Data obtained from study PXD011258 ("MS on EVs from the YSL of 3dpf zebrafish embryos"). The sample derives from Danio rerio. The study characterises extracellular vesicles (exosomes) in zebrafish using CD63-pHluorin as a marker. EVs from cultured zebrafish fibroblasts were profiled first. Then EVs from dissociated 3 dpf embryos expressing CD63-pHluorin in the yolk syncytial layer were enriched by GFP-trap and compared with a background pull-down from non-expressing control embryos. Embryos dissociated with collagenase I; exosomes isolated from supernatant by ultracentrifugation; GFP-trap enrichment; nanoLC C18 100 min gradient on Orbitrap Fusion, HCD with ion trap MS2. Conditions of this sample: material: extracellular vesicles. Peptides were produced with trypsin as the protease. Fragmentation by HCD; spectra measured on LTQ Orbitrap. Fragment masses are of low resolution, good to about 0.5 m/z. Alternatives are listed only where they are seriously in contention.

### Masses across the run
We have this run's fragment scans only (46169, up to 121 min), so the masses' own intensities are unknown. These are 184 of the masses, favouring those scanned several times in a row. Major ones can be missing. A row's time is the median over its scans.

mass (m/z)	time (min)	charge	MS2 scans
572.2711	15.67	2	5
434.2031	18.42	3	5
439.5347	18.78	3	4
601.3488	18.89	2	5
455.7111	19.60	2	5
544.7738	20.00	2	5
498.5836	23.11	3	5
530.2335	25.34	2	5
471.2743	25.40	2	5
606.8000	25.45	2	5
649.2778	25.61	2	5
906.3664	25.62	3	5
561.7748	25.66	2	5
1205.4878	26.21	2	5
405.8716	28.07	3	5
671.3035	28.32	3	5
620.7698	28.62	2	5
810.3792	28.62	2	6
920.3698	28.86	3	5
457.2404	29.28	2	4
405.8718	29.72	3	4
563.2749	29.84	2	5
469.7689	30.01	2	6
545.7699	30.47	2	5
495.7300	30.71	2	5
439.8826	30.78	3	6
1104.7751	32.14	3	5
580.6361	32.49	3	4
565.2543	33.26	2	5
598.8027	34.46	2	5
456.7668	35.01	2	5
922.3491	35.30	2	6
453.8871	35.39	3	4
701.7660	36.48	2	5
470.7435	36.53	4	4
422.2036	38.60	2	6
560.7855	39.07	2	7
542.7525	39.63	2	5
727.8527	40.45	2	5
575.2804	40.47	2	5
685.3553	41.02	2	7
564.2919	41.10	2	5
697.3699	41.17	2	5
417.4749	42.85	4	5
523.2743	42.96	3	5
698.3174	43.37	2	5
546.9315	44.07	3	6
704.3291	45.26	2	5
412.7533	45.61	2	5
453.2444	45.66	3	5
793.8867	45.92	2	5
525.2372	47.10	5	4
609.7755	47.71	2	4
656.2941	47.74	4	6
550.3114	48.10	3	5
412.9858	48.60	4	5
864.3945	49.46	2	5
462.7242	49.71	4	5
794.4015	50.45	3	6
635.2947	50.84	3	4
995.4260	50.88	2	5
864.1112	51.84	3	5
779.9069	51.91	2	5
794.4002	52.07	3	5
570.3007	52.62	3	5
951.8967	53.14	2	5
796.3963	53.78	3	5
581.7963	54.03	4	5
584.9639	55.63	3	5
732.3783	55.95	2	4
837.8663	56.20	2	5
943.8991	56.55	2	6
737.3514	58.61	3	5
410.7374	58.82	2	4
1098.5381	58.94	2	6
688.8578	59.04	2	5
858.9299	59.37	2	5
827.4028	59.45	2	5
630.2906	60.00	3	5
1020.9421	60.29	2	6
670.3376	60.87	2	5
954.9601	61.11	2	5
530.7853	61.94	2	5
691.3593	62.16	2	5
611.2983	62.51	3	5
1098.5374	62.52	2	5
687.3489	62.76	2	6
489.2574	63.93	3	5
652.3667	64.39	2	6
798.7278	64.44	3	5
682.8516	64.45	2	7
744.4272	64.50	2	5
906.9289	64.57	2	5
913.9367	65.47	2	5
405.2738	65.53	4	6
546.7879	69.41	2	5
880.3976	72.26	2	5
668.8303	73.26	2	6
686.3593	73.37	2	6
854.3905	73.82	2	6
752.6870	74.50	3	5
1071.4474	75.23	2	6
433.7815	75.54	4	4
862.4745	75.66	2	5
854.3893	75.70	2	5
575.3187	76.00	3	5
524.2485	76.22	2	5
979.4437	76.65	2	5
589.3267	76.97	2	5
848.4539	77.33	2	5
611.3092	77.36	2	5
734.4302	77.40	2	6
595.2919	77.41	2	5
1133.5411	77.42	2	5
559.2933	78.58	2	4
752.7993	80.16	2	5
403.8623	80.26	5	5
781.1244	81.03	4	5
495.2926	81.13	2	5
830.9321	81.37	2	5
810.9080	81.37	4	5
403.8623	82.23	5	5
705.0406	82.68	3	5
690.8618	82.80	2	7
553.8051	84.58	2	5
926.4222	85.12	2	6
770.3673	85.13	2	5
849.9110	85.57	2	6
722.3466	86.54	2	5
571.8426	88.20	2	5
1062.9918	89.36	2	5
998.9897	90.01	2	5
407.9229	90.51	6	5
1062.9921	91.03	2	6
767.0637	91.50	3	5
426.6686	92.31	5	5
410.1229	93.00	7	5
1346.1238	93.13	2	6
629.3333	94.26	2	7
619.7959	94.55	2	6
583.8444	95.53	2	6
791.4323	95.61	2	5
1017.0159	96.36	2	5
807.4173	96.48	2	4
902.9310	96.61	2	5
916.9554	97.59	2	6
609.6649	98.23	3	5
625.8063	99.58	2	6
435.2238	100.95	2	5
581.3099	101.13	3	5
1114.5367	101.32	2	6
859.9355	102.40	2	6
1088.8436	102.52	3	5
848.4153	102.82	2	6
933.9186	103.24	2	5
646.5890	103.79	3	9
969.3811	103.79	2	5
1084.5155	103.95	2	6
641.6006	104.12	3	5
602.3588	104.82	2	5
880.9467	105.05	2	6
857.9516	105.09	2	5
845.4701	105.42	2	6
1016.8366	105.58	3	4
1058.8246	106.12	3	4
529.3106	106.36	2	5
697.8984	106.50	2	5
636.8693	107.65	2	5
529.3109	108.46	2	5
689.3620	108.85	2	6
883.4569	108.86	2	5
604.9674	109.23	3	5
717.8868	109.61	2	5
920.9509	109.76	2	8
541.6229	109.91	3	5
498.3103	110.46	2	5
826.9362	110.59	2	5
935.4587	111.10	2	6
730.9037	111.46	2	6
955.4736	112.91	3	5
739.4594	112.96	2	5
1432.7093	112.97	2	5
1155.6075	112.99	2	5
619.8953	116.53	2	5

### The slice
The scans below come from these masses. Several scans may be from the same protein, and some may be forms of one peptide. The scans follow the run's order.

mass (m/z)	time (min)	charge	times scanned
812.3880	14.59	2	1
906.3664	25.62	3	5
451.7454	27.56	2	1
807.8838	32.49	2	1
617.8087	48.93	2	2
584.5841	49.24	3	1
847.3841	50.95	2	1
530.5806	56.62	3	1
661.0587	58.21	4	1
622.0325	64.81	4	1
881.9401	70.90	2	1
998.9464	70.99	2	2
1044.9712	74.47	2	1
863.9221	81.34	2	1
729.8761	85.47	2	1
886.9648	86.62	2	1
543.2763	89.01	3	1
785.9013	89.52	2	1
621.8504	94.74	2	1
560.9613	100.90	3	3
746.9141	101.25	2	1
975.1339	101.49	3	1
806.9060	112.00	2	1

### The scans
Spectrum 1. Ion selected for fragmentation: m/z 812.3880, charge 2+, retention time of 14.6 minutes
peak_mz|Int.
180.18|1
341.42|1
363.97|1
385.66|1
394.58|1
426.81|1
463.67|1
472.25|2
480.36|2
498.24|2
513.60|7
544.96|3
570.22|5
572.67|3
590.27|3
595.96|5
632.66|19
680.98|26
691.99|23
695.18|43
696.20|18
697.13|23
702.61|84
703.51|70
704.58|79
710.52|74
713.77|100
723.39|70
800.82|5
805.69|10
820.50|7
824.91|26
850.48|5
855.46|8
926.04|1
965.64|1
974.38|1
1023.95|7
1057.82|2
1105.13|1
Fragment annotation: nothing assigned
Interpretation: unknown

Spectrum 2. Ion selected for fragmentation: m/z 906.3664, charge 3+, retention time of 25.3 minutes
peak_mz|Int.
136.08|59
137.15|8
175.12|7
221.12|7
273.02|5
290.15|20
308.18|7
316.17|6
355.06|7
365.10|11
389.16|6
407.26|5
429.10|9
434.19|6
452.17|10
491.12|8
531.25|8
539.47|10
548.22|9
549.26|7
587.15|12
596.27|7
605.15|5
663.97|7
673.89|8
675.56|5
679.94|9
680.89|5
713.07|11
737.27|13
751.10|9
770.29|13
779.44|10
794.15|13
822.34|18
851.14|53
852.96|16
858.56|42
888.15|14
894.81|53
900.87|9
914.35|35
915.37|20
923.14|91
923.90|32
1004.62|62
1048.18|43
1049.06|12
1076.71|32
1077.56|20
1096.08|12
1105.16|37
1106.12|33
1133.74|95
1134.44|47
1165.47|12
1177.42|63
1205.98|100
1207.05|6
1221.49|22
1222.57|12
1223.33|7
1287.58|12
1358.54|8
Fragment annotation: nothing assigned
Interpretation: unidentified

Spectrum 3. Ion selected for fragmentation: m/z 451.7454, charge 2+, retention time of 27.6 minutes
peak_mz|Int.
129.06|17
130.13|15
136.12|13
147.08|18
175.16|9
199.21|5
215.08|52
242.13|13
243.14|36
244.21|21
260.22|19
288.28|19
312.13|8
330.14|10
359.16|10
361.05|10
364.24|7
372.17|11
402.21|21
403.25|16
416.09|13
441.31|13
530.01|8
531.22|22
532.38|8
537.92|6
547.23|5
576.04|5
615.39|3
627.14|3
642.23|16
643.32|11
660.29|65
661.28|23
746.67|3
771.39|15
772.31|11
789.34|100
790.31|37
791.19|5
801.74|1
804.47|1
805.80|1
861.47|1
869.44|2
Fragment annotation: y1-H2O = 129.06; y1 = 147.08; a2 = 215.08; y2-H2O = 242.13; b2 = 243.14; y2 = 260.22; b3 = 372.17; y4 = 402.21; y5 = 531.22; y5 13C = 532.38; a6 = 615.39; y6-H2O = 642.23; y6 = 660.29; y6 13C = 661.28; y7-H2O = 771.39; y7 = 789.34; y7 13C = 790.31
Interpretation: IEEEAALK, 0.99
Source protein: Myosin-9a isoform X1 (myh9a, A0A8M2BD16)

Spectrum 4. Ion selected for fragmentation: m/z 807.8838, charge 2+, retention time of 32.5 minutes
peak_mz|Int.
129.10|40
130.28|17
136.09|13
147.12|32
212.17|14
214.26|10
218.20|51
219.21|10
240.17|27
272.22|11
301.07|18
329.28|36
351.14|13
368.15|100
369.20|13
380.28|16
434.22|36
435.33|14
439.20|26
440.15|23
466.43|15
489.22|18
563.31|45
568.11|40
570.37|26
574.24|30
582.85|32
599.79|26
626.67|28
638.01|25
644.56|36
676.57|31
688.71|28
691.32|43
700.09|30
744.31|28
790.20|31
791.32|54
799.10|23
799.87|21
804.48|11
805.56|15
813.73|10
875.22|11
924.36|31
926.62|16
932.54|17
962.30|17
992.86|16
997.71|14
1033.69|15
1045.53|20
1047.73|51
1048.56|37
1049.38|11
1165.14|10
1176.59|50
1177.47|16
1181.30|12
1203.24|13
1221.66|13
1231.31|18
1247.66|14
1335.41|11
Fragment annotation: y1-H2O = 129.10; y1 = 147.12; a2 = 212.17; y2 = 218.20; b2 = 240.17; b3-NH3 = 351.14; b3 = 368.15; b3 13C = 369.20; y4 = 434.22; y4 13C = 435.33; b4 = 439.20; y5 = 563.31; b5 = 568.11; y6 = 691.32; prec-H2O++ = 799.10; y7 = 804.48; b8 = 924.36; y8 = 932.54; y9 = 1047.73; y9 13C = 1048.56; y10 = 1176.59; y10 13C = 1177.47; y11 = 1247.66
Interpretation: [Gln->pyro-Glu]-QQQAEDQLKESEAK, 0.99
Source protein: Myosin-9a isoform X1 (myh9a, A0A8M2BD16)

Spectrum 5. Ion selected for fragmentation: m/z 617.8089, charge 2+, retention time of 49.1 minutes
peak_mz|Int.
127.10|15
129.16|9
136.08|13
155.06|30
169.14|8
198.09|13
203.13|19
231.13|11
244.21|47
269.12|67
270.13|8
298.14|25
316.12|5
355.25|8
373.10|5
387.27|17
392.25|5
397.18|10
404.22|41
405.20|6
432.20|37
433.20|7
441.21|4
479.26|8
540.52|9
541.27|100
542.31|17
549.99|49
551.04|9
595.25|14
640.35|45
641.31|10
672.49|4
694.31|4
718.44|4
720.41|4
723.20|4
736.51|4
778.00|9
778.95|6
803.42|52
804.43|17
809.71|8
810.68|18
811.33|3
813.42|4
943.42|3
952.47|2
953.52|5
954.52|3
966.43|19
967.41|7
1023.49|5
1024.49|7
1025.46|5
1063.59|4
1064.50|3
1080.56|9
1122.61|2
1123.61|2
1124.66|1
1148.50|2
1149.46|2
Fragment annotation: a2 = 127.10; y1-H2O = 129.16; immonium Y = 136.08; b2 = 155.06; y2 = 244.21; b3 = 269.12; y3-H2O = 355.25; y3 = 373.10; a4 = 404.22; b4 = 432.20; b4 13C = 433.20; y5 = 541.27; y5 13C = 542.31; b5 = 595.25; y6 = 640.35; y6 13C = 641.31; b6 = 694.31; y7 = 803.42; y7 13C = 804.43; y8 = 966.43; y8 13C = 967.41; y9-NH3 = 1063.59; y9-NH3 13C = 1064.50; y9 = 1080.56
Interpretation: [Delta:H(2)C(2)]-AGNYYVPAEPK, 0.85
Source protein: Large ribosomal subunit protein uL30 (rpl7, Q6Q417)

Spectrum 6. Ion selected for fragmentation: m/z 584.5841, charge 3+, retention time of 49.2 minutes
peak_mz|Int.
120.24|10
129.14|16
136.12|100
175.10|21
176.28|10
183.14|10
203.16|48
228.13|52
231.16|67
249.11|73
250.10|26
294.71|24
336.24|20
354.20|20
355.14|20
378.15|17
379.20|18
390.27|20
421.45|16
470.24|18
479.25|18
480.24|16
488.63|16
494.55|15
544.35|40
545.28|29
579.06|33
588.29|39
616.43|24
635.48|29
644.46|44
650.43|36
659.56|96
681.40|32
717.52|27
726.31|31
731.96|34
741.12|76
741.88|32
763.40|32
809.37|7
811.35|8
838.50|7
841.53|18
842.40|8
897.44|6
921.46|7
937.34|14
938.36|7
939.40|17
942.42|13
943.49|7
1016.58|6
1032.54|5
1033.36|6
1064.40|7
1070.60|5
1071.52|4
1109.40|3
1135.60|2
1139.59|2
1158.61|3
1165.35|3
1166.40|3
Fragment annotation: nothing assigned
Interpretation: none found

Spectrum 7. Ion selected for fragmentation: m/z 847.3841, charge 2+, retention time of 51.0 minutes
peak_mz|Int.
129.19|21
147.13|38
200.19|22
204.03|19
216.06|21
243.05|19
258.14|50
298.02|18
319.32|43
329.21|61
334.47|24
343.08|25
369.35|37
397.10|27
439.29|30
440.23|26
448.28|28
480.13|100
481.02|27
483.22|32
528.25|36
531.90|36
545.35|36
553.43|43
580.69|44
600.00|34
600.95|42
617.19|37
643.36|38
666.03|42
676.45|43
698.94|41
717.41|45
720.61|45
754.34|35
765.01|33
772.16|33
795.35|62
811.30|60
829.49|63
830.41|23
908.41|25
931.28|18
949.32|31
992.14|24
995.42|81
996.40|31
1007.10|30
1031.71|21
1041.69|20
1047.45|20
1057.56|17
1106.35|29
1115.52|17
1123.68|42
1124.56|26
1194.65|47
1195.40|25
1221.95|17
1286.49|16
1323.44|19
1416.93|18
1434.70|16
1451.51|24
Fragment annotation: y1-H2O = 129.19; y1 = 147.13; y2 = 204.03; b2 = 243.05; y3 = 319.32; a3 = 343.08; y4 = 448.28; b4-NH3 = 483.22; b5-H2O or y10-H2O++ = 553.43; y7 = 795.35; y8 = 908.41; y9 = 995.42; y9 13C = 996.40; y10-NH3 = 1106.35; b10 = 1115.52; y10 = 1123.68; y10 13C = 1124.56; y11 = 1194.65; y12 = 1323.44; y13-NH3 = 1434.70; y13 = 1451.51
Interpretation: IEQEAQSLESMEDGK, 0.99
Source protein: Myosin-9a isoform X1 (myh9a, A0A8M2BD16)

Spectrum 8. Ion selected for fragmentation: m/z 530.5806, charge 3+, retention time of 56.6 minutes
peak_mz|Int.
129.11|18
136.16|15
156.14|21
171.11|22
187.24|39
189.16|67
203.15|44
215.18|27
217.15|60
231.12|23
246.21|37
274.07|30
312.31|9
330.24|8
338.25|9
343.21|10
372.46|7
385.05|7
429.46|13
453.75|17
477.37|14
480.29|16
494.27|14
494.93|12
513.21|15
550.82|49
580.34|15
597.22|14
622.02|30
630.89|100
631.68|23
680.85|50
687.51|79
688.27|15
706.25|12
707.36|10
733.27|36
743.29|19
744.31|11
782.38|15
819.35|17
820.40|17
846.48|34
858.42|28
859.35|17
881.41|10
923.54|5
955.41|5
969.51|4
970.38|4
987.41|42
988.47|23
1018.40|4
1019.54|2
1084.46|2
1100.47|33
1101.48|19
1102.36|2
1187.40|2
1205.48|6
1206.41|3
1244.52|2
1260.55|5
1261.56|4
Fragment annotation: immonium Y = 136.16; a2 = 189.16; b2 = 217.15; b3 = 330.24; y2 = 338.25; y7++ = 494.27; y8++ = 550.82; y4 = 580.34; y9++ = 630.89; y10++ = 687.51; y5 = 743.29; y5 13C = 744.31; y6 = 858.42; y6 13C = 859.35; y7 = 987.41; y7 13C = 988.47; y8 = 1100.47; y8 13C = 1101.48; y9 = 1260.55; y9 13C = 1261.56
Interpretation: SELC[Carbamidomethyl]LEDYNKYR, 0.99
Source protein: Myosin-9a isoform X1 (myh9a, A0A8M2BD16)

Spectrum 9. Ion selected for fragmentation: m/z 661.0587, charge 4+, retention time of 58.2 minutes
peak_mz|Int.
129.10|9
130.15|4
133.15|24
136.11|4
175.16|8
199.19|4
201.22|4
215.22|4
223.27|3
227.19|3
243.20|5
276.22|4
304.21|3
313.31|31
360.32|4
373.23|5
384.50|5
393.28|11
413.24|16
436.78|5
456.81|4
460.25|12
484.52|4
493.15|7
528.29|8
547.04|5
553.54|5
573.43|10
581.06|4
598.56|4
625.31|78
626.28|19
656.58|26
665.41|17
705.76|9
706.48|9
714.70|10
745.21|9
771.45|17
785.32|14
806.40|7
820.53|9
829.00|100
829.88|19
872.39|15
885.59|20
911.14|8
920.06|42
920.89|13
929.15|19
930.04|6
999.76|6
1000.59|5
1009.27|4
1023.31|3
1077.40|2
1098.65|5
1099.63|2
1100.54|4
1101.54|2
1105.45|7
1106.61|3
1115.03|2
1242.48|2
Fragment annotation: a1 = 129.10; y1 = 175.16; b2-NH3 = 227.19; y2 = 276.22; y5++ = 313.31; b7++ = 373.23; y6++ = 393.28; y3 = 413.24; y7++ = 436.78; b4 = 460.25; y8++ = 493.15; y4 = 528.29; b5 = 573.43; y5 = 625.31; y5 13C = 626.28; b12++ = 665.41; b13-H2O++ or b19+++ = 705.76; b13++ = 714.70; b14++ = 771.45; y6 = 785.32; b15++ = 829.00; y7 = 872.39; b16++ = 885.59; b17-H2O++ = 920.06; b17++ = 929.15; b18++ = 1009.27; y9 = 1100.54; y9 13C = 1101.54; b10 = 1105.45; b10 13C = 1106.61; b20++ = 1115.03; b11 = 1242.48
Interpretation: RSTDIATAC[Carbamidomethyl]EHSVLDLSC[Carbamidomethyl]PDHTR, 0.99
Source protein: L-rhamnose-binding lectin ELEL-1-like (si:dkeyp-98a7.7, A0AC58IHW5)

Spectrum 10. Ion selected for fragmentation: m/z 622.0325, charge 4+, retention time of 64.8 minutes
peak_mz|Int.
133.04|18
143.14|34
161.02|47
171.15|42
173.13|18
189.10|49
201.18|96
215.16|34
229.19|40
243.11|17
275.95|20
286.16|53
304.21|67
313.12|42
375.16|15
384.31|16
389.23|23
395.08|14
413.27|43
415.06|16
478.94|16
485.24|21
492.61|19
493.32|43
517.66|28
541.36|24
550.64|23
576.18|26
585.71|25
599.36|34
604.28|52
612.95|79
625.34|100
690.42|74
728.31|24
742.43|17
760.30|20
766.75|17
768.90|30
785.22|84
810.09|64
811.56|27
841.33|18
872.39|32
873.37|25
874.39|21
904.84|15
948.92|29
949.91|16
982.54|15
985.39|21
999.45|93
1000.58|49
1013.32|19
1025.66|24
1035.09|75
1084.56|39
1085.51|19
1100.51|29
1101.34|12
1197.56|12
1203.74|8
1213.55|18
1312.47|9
Against scan 9, the neutral mass is about 156.10 Da lighter. The peaks in common include that scan's y3, y5, y6, y7, y8++ and y9. Shifted by that mass: that scan's b4 to 304.21 (b3 here).
Fragment annotation: a2 = 161.02; b2-H2O = 171.15; b2 = 189.10; b3-H2O = 286.16; b3 = 304.21; a4 = 389.23; y3 = 413.27; y8++ = 493.32; y5 = 625.34; y18+++ = 690.42; y19+++ = 728.31; y20+++ = 766.75; y13++ = 768.90; y6 = 785.22; y7 = 872.39; y16++ = 948.92; y8 = 985.39; y17++ = 999.45; y18++ = 1035.09; y9 = 1100.51; y9 13C = 1101.34; y10 = 1213.55
Interpretation: STDIATAC[Carbamidomethyl]EHSVLDLSC[Carbamidomethyl]PDHTR, 0.99
Source protein: L-rhamnose-binding lectin ELEL-1-like (si:dkeyp-98a7.7, A0AC58IHW5)

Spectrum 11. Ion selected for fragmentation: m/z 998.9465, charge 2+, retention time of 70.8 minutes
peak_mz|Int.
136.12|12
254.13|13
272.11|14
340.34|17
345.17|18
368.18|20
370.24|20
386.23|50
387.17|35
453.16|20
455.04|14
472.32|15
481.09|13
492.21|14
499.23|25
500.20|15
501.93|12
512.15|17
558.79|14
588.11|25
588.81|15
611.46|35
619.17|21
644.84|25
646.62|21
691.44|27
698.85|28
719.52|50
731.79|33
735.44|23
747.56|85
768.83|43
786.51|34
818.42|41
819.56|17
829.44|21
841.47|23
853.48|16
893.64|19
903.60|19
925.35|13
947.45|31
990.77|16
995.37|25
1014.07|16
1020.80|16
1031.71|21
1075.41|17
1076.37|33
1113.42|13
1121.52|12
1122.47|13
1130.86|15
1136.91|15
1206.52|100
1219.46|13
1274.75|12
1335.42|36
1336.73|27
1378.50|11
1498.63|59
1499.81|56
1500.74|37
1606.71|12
Fragment annotation: nothing assigned
Interpretation: unidentified

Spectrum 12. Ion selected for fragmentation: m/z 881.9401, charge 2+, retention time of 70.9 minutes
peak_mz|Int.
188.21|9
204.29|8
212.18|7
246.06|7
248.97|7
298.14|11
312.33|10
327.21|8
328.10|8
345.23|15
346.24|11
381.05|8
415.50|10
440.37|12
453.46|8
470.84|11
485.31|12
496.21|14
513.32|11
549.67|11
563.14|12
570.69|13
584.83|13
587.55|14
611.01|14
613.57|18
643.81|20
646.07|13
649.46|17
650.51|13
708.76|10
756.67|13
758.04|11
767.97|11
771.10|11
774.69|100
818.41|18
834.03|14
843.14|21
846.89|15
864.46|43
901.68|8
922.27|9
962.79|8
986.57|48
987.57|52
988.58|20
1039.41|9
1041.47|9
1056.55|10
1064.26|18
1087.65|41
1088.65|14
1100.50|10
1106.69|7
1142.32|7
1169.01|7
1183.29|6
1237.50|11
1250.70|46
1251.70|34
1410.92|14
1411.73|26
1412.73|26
Fragment annotation: a2 = 188.21; y2 = 246.06; y3-H2O = 327.21; y3 = 345.23; y4-H2O = 440.37; b4-NH3 = 496.21; b4 = 513.32; y13++ = 774.69; y9 = 986.57; b9-H2O = 1041.47; y10 = 1087.65; y10 13C = 1088.65; y11 = 1250.70; y11 13C = 1251.70
Interpretation: NTHC[Carbamidomethyl]YTPNAVFIVAR, 0.99
Source protein: L-rhamnose-binding lectin ELEL-1-like (si:dkeyp-98a7.7, A0AC58IHW5)

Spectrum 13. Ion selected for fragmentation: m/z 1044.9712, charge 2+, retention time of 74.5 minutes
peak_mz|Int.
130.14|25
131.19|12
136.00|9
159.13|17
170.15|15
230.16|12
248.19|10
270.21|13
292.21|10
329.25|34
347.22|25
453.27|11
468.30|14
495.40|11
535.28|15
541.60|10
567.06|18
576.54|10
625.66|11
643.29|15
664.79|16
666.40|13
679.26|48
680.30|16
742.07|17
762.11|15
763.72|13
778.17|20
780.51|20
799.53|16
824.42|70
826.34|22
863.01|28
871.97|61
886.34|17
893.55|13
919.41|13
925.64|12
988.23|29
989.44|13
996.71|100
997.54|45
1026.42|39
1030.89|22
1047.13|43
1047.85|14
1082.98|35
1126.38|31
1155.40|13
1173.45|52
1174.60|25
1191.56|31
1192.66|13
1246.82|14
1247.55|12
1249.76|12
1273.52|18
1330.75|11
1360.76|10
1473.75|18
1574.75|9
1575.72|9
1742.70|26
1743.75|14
Fragment annotation: y1-NH3 = 130.14; immonium Y = 136.00; b2-H2O = 230.16; b2 = 248.19; y2-H2O = 292.21; b3-H2O = 329.25; b3 = 347.22; y4 = 468.30; y5 = 567.06; y7 = 824.42; y16-H2O++ = 863.01; y16++ = 871.97; y9 = 1026.42; y10-H2O = 1155.40; y10 = 1173.45; y10 13C = 1174.60; b12-H2O = 1247.55; y13 = 1473.75; y14 = 1574.75; y14 13C = 1575.72; y16 = 1742.70; y16 13C = 1743.75
Interpretation: C[Carbamidomethyl]SVPATNSVFSDPC[Carbamidomethyl]VGTYK, 0.99
Source protein: L-rhamnose-binding lectin ELEL-1-like (si:dkeyp-98a7.7, A0AC58IHW5)

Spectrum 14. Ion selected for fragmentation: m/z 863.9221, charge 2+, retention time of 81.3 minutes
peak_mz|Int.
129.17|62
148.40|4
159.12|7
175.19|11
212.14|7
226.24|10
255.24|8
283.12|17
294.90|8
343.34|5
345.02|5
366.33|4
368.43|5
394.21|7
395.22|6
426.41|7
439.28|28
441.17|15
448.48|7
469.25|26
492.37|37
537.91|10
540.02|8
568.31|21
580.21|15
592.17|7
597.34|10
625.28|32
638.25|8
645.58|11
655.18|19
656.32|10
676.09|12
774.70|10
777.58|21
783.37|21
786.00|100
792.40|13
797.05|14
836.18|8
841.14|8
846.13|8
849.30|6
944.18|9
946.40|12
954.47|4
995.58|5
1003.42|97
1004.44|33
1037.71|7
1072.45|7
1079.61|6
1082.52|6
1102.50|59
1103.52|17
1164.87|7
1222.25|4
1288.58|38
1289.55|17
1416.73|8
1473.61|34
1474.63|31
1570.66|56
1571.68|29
Fragment annotation: a1 = 129.17; immonium W = 159.12; y1 = 175.19; a2 = 226.24; a3 = 283.12; y3 = 395.22; b5 = 439.28; y4 = 492.37; a6 = 597.34; b6 = 625.28; y5-NH3 = 638.25; y5 = 655.18; y5 13C = 656.32; y6 = 783.37; y14++ = 786.00; y7 = 946.40; y8 = 1003.42; y8 13C = 1004.44; b10 = 1072.45; y9 = 1102.50; y9 13C = 1103.52; y10 = 1288.58; y10 13C = 1289.55; y12 = 1416.73; y13 = 1473.61; y13 13C = 1474.63; y14 = 1570.66; y14 13C = 1571.68
Interpretation: [Carbamidomethyl]-VPGGAWVGYQYPGYR, 0.90
Source protein: Beta-crystallin B1 (crybb1, Q6DGZ8)

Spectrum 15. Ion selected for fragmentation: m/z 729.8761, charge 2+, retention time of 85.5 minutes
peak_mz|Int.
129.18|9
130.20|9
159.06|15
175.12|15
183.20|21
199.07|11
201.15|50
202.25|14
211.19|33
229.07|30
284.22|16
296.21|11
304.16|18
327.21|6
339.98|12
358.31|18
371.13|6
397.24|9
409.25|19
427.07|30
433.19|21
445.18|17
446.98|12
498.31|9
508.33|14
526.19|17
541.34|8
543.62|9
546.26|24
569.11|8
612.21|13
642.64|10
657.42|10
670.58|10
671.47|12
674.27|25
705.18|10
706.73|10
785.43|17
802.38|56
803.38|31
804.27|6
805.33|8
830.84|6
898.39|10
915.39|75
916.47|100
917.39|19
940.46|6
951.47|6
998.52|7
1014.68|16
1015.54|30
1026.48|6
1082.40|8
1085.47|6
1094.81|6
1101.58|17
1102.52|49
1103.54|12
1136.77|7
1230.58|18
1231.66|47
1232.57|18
Fragment annotation: y1 = 175.12; a2 = 201.15; b2-H2O = 211.19; b2 = 229.07; y2 = 304.16; b4-H2O = 427.07; y3 = 433.19; b4 = 445.18; b5-H2O = 526.19; y4 = 546.26; b6 = 657.42; y5 = 674.27; b7 = 785.43; y6 = 802.38; y6 13C = 803.38; y7 = 915.39; a9 = 998.52; y8 = 1014.68; b9 = 1026.48; y9 = 1101.58; y10 = 1230.58
Interpretation: EVESVLQQLEER, 0.99
Source protein: Myosin-9a isoform X1 (myh9a, A0A8M2BD16)

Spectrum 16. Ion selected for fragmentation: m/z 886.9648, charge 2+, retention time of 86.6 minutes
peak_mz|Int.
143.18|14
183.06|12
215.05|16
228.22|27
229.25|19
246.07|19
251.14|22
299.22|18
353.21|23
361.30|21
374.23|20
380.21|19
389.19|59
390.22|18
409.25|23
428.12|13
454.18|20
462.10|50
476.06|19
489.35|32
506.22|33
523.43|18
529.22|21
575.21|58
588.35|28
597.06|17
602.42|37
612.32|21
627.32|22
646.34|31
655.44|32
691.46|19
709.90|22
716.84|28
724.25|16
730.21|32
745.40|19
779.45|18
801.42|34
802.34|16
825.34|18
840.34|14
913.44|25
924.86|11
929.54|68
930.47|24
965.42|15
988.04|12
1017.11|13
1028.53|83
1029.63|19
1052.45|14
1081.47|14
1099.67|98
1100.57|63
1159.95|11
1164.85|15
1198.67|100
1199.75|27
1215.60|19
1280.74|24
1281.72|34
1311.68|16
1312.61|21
Fragment annotation: b2 = 215.05; y3 = 374.23; b4 = 462.10; y4 = 489.35; b5 = 575.21; y5 = 602.42; a6 = 646.34; y6 = 730.21; b7 = 745.40; y7 = 801.42; y7 13C = 802.34; y8 = 929.54; y8 13C = 930.47; y9 = 1028.53; y9 13C = 1029.63; y10 = 1099.67; y10 13C = 1100.57; y11 = 1198.67; y11 13C = 1199.75; y12 = 1311.68
Interpretation: VDSC[Carbamidomethyl]IVAVQAQIDNIK, 0.99
Source protein: Reticulon (rtn2a, A0A8M2B4B6)

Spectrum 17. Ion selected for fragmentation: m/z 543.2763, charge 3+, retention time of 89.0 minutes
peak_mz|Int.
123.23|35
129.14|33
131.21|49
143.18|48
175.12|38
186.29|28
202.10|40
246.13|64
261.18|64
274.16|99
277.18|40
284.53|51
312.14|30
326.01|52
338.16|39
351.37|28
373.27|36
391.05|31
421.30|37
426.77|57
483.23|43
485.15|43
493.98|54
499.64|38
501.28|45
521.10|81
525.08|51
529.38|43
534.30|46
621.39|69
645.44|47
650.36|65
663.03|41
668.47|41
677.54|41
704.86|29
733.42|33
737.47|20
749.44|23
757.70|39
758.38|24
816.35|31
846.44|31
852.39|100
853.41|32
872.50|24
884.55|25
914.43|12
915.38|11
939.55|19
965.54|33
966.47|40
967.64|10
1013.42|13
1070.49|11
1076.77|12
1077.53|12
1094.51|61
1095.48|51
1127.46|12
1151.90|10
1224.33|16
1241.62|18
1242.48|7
Fragment annotation: y1-H2O = 129.14; y2++ = 131.21; a2 = 246.13; y2 = 261.18; b2 = 274.16; y7++ = 426.77; y8++ = 483.23; b4 = 534.30; y10++ = 621.39; y5 = 650.36; y12++ = 757.70; y7 = 852.39; y7 13C = 853.41; y8 = 965.54; y9 = 1094.51; y9 13C = 1095.48; y10 = 1241.62; y10 13C = 1242.48
Interpretation: IC[Carbamidomethyl]LFELSDFK[Carbamidomethyl]GNK, 0.70
Source protein: Beta-crystallin B1 (crybb1, Q6DGZ8), if the peptide is right

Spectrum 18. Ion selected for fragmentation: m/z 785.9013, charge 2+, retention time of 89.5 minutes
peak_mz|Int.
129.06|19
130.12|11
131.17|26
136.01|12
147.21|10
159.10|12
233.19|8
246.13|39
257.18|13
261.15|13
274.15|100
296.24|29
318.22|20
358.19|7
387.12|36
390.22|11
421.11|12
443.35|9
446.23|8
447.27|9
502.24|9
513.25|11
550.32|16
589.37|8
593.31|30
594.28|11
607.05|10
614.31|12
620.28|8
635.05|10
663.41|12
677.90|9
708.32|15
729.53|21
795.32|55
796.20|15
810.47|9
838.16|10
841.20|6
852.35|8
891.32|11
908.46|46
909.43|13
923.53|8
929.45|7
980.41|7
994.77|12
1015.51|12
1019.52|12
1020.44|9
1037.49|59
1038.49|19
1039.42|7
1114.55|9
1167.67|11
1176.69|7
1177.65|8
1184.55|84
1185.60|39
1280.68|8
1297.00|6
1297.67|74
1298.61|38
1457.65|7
Fragment annotation: y1-H2O = 129.06; y1 = 147.21; a2 = 246.13; y2 = 261.15; b2 = 274.15; y3 = 318.22; b3 = 387.12; y4 = 446.23; y5 = 593.31; y5 13C = 594.28; b5 = 663.41; y6 = 708.32; y12++ = 729.53; y7 = 795.32; y7 13C = 796.20; y8 = 908.46; y8 13C = 909.43; y9-H2O = 1019.52; y9 = 1037.49; y9 13C = 1038.49; y10 = 1184.55; y10 13C = 1185.60; y11-NH3 = 1280.68; y11 = 1297.67; y11 13C = 1298.61; y12 = 1457.65
Interpretation: IC[Carbamidomethyl]LFELSDFKGNK, 0.99
Source protein: Beta-crystallin B1 (crybb1, Q6DGZ8)

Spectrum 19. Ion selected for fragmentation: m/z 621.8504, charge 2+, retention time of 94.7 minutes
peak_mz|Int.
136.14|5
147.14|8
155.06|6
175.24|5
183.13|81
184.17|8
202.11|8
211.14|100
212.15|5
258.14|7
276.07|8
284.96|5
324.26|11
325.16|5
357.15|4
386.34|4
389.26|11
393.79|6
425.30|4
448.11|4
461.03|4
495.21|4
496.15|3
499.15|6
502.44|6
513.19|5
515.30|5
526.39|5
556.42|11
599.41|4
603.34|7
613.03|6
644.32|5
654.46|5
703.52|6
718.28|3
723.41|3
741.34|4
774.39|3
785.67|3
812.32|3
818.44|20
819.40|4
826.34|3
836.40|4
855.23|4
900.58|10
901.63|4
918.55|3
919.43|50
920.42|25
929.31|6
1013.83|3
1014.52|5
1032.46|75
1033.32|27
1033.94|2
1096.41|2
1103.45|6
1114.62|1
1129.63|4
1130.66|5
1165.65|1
Fragment annotation: y1 = 147.14; a2 = 183.13; b2 = 211.14; y2-H2O = 258.14; y2 = 276.07; b3 = 324.26; y3 = 389.26; b4 = 425.30; y4 = 502.44; b6 = 654.46; y6 = 703.52; b7-H2O = 723.41; b7 = 741.34; y7 = 818.44; y7 13C = 819.40; b8-H2O = 836.40; y8 = 919.43; y8 13C = 920.42; y9-H2O = 1014.52; y9 = 1032.46; y9 13C = 1033.32; b10 = 1096.41
Interpretation: [Delta:H(2)C(2)]-IALTDNSLIEK, 0.80
Source protein: Large ribosomal subunit protein uL30 (rpl7, Q6Q417), if the peptide is right

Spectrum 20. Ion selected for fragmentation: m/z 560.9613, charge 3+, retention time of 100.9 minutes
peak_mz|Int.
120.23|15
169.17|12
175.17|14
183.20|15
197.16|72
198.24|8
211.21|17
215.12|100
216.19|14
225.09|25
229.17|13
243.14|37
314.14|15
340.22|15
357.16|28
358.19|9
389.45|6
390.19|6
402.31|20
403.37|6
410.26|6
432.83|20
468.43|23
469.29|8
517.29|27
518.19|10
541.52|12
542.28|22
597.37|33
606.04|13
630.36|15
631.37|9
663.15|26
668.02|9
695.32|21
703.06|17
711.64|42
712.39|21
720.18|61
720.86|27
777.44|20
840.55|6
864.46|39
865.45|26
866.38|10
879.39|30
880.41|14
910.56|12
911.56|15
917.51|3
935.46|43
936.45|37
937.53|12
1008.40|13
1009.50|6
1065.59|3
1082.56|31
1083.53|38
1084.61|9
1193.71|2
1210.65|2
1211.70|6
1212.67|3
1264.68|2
Fragment annotation: y4++ or y2-NH3 = 243.14; y3-NH3 = 340.22; y3 = 357.16; y3 13C = 358.19; y9++ or b9++ = 542.28; b11++ or y11++ = 663.15; y6-H2O = 695.32; b12++ = 711.64; y12++ = 720.86; y9-H2O = 1065.59; y9 = 1083.53; y9 13C = 1084.61
Interpretation: [Gln->pyro-Glu]-QEDIEEQIDLKPLK, 0.55
Source protein: Uncharacterized protein (LOC100149352, A0ACD6B817), if the peptide is right

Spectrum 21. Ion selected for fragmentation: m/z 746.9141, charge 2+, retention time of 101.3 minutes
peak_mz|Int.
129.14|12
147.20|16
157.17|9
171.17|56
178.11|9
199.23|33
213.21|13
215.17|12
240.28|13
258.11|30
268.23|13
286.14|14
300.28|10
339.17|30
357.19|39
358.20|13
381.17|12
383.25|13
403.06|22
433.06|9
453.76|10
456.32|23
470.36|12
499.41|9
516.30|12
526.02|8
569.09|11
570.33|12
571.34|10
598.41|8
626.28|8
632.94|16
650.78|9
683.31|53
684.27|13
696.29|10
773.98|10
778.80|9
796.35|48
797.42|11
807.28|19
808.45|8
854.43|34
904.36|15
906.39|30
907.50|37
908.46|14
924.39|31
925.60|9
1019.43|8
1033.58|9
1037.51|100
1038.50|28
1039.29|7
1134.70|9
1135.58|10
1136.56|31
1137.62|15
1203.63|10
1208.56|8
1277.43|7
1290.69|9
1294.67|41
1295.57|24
Fragment annotation: y1-H2O = 129.14; y1 = 147.20; a2 = 171.17; b2 = 199.23; a3 = 258.11; b3-H2O = 268.23; b3 = 286.14; b4-H2O = 339.17; b4 = 357.19; b4 13C = 358.20; y3 = 381.17; b5 = 456.32; y5 = 626.28; y6 = 683.31; y6 13C = 684.27; y7 = 796.35; y7 13C = 797.42; y8 = 924.39; y9-H2O = 1019.43; y9 = 1037.51; y9 13C = 1038.50; y10 = 1136.56; y10 13C = 1137.62; y12 = 1294.67; y12 13C = 1295.57
Interpretation: VVSAVLQLGNMSFK, 0.99
Source protein: Myosin-9a isoform X1 (myh9a, A0A8M2BD16)

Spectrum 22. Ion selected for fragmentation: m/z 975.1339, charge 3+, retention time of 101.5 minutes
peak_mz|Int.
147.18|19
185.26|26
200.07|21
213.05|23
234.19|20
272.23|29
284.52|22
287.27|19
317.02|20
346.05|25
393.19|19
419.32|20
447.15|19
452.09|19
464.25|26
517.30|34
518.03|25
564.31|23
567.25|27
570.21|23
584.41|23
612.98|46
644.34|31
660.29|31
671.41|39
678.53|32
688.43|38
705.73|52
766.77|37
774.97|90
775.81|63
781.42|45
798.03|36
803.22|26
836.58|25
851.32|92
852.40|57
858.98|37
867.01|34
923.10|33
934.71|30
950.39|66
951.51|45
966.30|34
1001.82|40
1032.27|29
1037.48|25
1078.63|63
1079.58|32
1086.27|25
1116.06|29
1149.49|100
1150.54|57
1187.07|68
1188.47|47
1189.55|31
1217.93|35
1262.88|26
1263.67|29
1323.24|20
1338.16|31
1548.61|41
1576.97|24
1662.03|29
Fragment annotation: y1 = 147.18; y2 = 234.19; y3-H2O = 317.02; y4-NH3 = 447.15; y4 = 464.25; b6-NH3 = 567.25; b6 = 584.41; b13++ = 660.29; y13++ = 688.43; b15++ = 774.97; y15++ = 803.22; y8 = 851.32; y8 13C = 852.40; y9 = 950.39; y9 13C = 951.51; b20++ = 1037.48; y10 = 1078.63; y10 13C = 1079.58; y11 = 1149.49; y11 13C = 1150.54; b12 = 1188.47; b12 13C = 1189.55; b15 = 1548.61
Interpretation: ILGKGDDDSSEAMNDILAQVATNTETSK, 0.90
Source protein: AP-1 complex subunit gamma (ap1g1, A0AB32TXY2)

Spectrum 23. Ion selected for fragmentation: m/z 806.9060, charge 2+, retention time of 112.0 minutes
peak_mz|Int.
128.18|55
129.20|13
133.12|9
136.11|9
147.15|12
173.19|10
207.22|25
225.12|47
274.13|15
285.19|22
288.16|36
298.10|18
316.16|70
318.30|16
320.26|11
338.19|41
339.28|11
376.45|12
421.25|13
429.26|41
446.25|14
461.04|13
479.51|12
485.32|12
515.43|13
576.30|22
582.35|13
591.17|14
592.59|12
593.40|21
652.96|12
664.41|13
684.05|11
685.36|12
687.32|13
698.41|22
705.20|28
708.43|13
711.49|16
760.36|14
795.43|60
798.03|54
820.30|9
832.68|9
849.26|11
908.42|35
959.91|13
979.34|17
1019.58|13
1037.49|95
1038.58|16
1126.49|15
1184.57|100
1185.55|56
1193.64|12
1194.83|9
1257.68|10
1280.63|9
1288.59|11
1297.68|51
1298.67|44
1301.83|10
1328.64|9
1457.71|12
Compared with scan 18, this peptide measures about 42.01 Da heavier. The peaks in common include that scan's y5, y6, y7, y8, y9, y10, y11 and y12. Shifted by that mass: scan 18's b2 to 316.16, b3 to 429.26, b5 to 705.20.
Fragment annotation: a1 = 128.18; y1 = 147.15; a2 = 288.16; b2-H2O = 298.10; b2 = 316.16; y3 = 318.30; b3 = 429.26; y4 = 446.25; b4 = 576.30; y5 = 593.40; b5-H2O = 687.32; b5 = 705.20; y6 = 708.43; y7 = 795.43; prec-H2O++ = 798.03; y8 = 908.42; y9 = 1037.49; y9 13C = 1038.58; y10 = 1184.57; y10 13C = 1185.55; y11-NH3 = 1280.63; y11 = 1297.68; y11 13C = 1298.67; y12 = 1457.71
Interpretation: [Acetyl]-IC[Carbamidomethyl]LFELSDFKGNK, 0.85
Source protein: Beta-crystallin B1 (crybb1, Q6DGZ8)

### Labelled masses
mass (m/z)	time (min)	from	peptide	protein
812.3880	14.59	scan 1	unassigned	-
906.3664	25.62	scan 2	unassigned	-
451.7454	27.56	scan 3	IEEEAALK	myh9a
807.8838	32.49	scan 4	[Gln->pyro-Glu]-QQQAEDQLKESEAK	myh9a
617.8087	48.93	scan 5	[Delta:H(2)C(2)]-AGNYYVPAEPK	rpl7
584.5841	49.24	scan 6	unassigned	-
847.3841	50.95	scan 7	IEQEAQSLESMEDGK	myh9a
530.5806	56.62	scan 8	SELC[Carbamidomethyl]LEDYNKYR	myh9a
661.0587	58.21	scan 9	RSTDIATAC[Carbamidomethyl]EHSVLDLSC[Carbamidomethyl]PDHTR	si:dkeyp-98a7.7
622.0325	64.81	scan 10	STDIATAC[Carbamidomethyl]EHSVLDLSC[Carbamidomethyl]PDHTR	si:dkeyp-98a7.7
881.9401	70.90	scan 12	NTHC[Carbamidomethyl]YTPNAVFIVAR	si:dkeyp-98a7.7
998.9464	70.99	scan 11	unassigned	-
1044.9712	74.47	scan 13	C[Carbamidomethyl]SVPATNSVFSDPC[Carbamidomethyl]VGTYK	si:dkeyp-98a7.7
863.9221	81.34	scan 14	[Carbamidomethyl]-VPGGAWVGYQYPGYR	crybb1
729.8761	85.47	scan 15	EVESVLQQLEER	myh9a
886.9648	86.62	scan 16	VDSC[Carbamidomethyl]IVAVQAQIDNIK	rtn2a
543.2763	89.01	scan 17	IC[Carbamidomethyl]LFELSDFK[Carbamidomethyl]GNK (uncertain)	crybb1, if the peptide is right
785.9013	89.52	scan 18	IC[Carbamidomethyl]LFELSDFKGNK	crybb1
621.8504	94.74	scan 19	[Delta:H(2)C(2)]-IALTDNSLIEK (uncertain)	rpl7, if the peptide is right
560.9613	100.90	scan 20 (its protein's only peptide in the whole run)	[Gln->pyro-Glu]-QEDIEEQIDLKPLK (uncertain)	Uncharacterized protein (A0ACD6B817), if the peptide is right (rests on one peptide)
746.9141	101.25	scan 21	VVSAVLQLGNMSFK	myh9a
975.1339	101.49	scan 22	ILGKGDDDSSEAMNDILAQVATNTETSK	ap1g1
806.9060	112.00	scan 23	[Acetyl]-IC[Carbamidomethyl]LFELSDFKGNK	crybb1

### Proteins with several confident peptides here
- Scans 3, 4, 7, 8, 15 and 21: 6 peptides of Myosin-9a isoform X1 (myh9a, A0A8M2BD16). These scans cover residues 295-306, 347-360, 865-878, 1096-1103, 1377-1391 and 1397-1408 of its 1961 residues.
- Scans 9, 10, 12 and 13: 4 peptides of L-rhamnose-binding lectin ELEL-1-like (si:dkeyp-98a7.7, A0AC58IHW5). These scans cover residues 27-49, 75-89 and 97-115 of its 128 residues.
- Scans 14, 18 and 23: 2 peptides of Beta-crystallin B1 (crybb1, Q6DGZ8). These scans cover residues 133-145 and 170-184 of its 232 residues. Scan 17 may belong here too.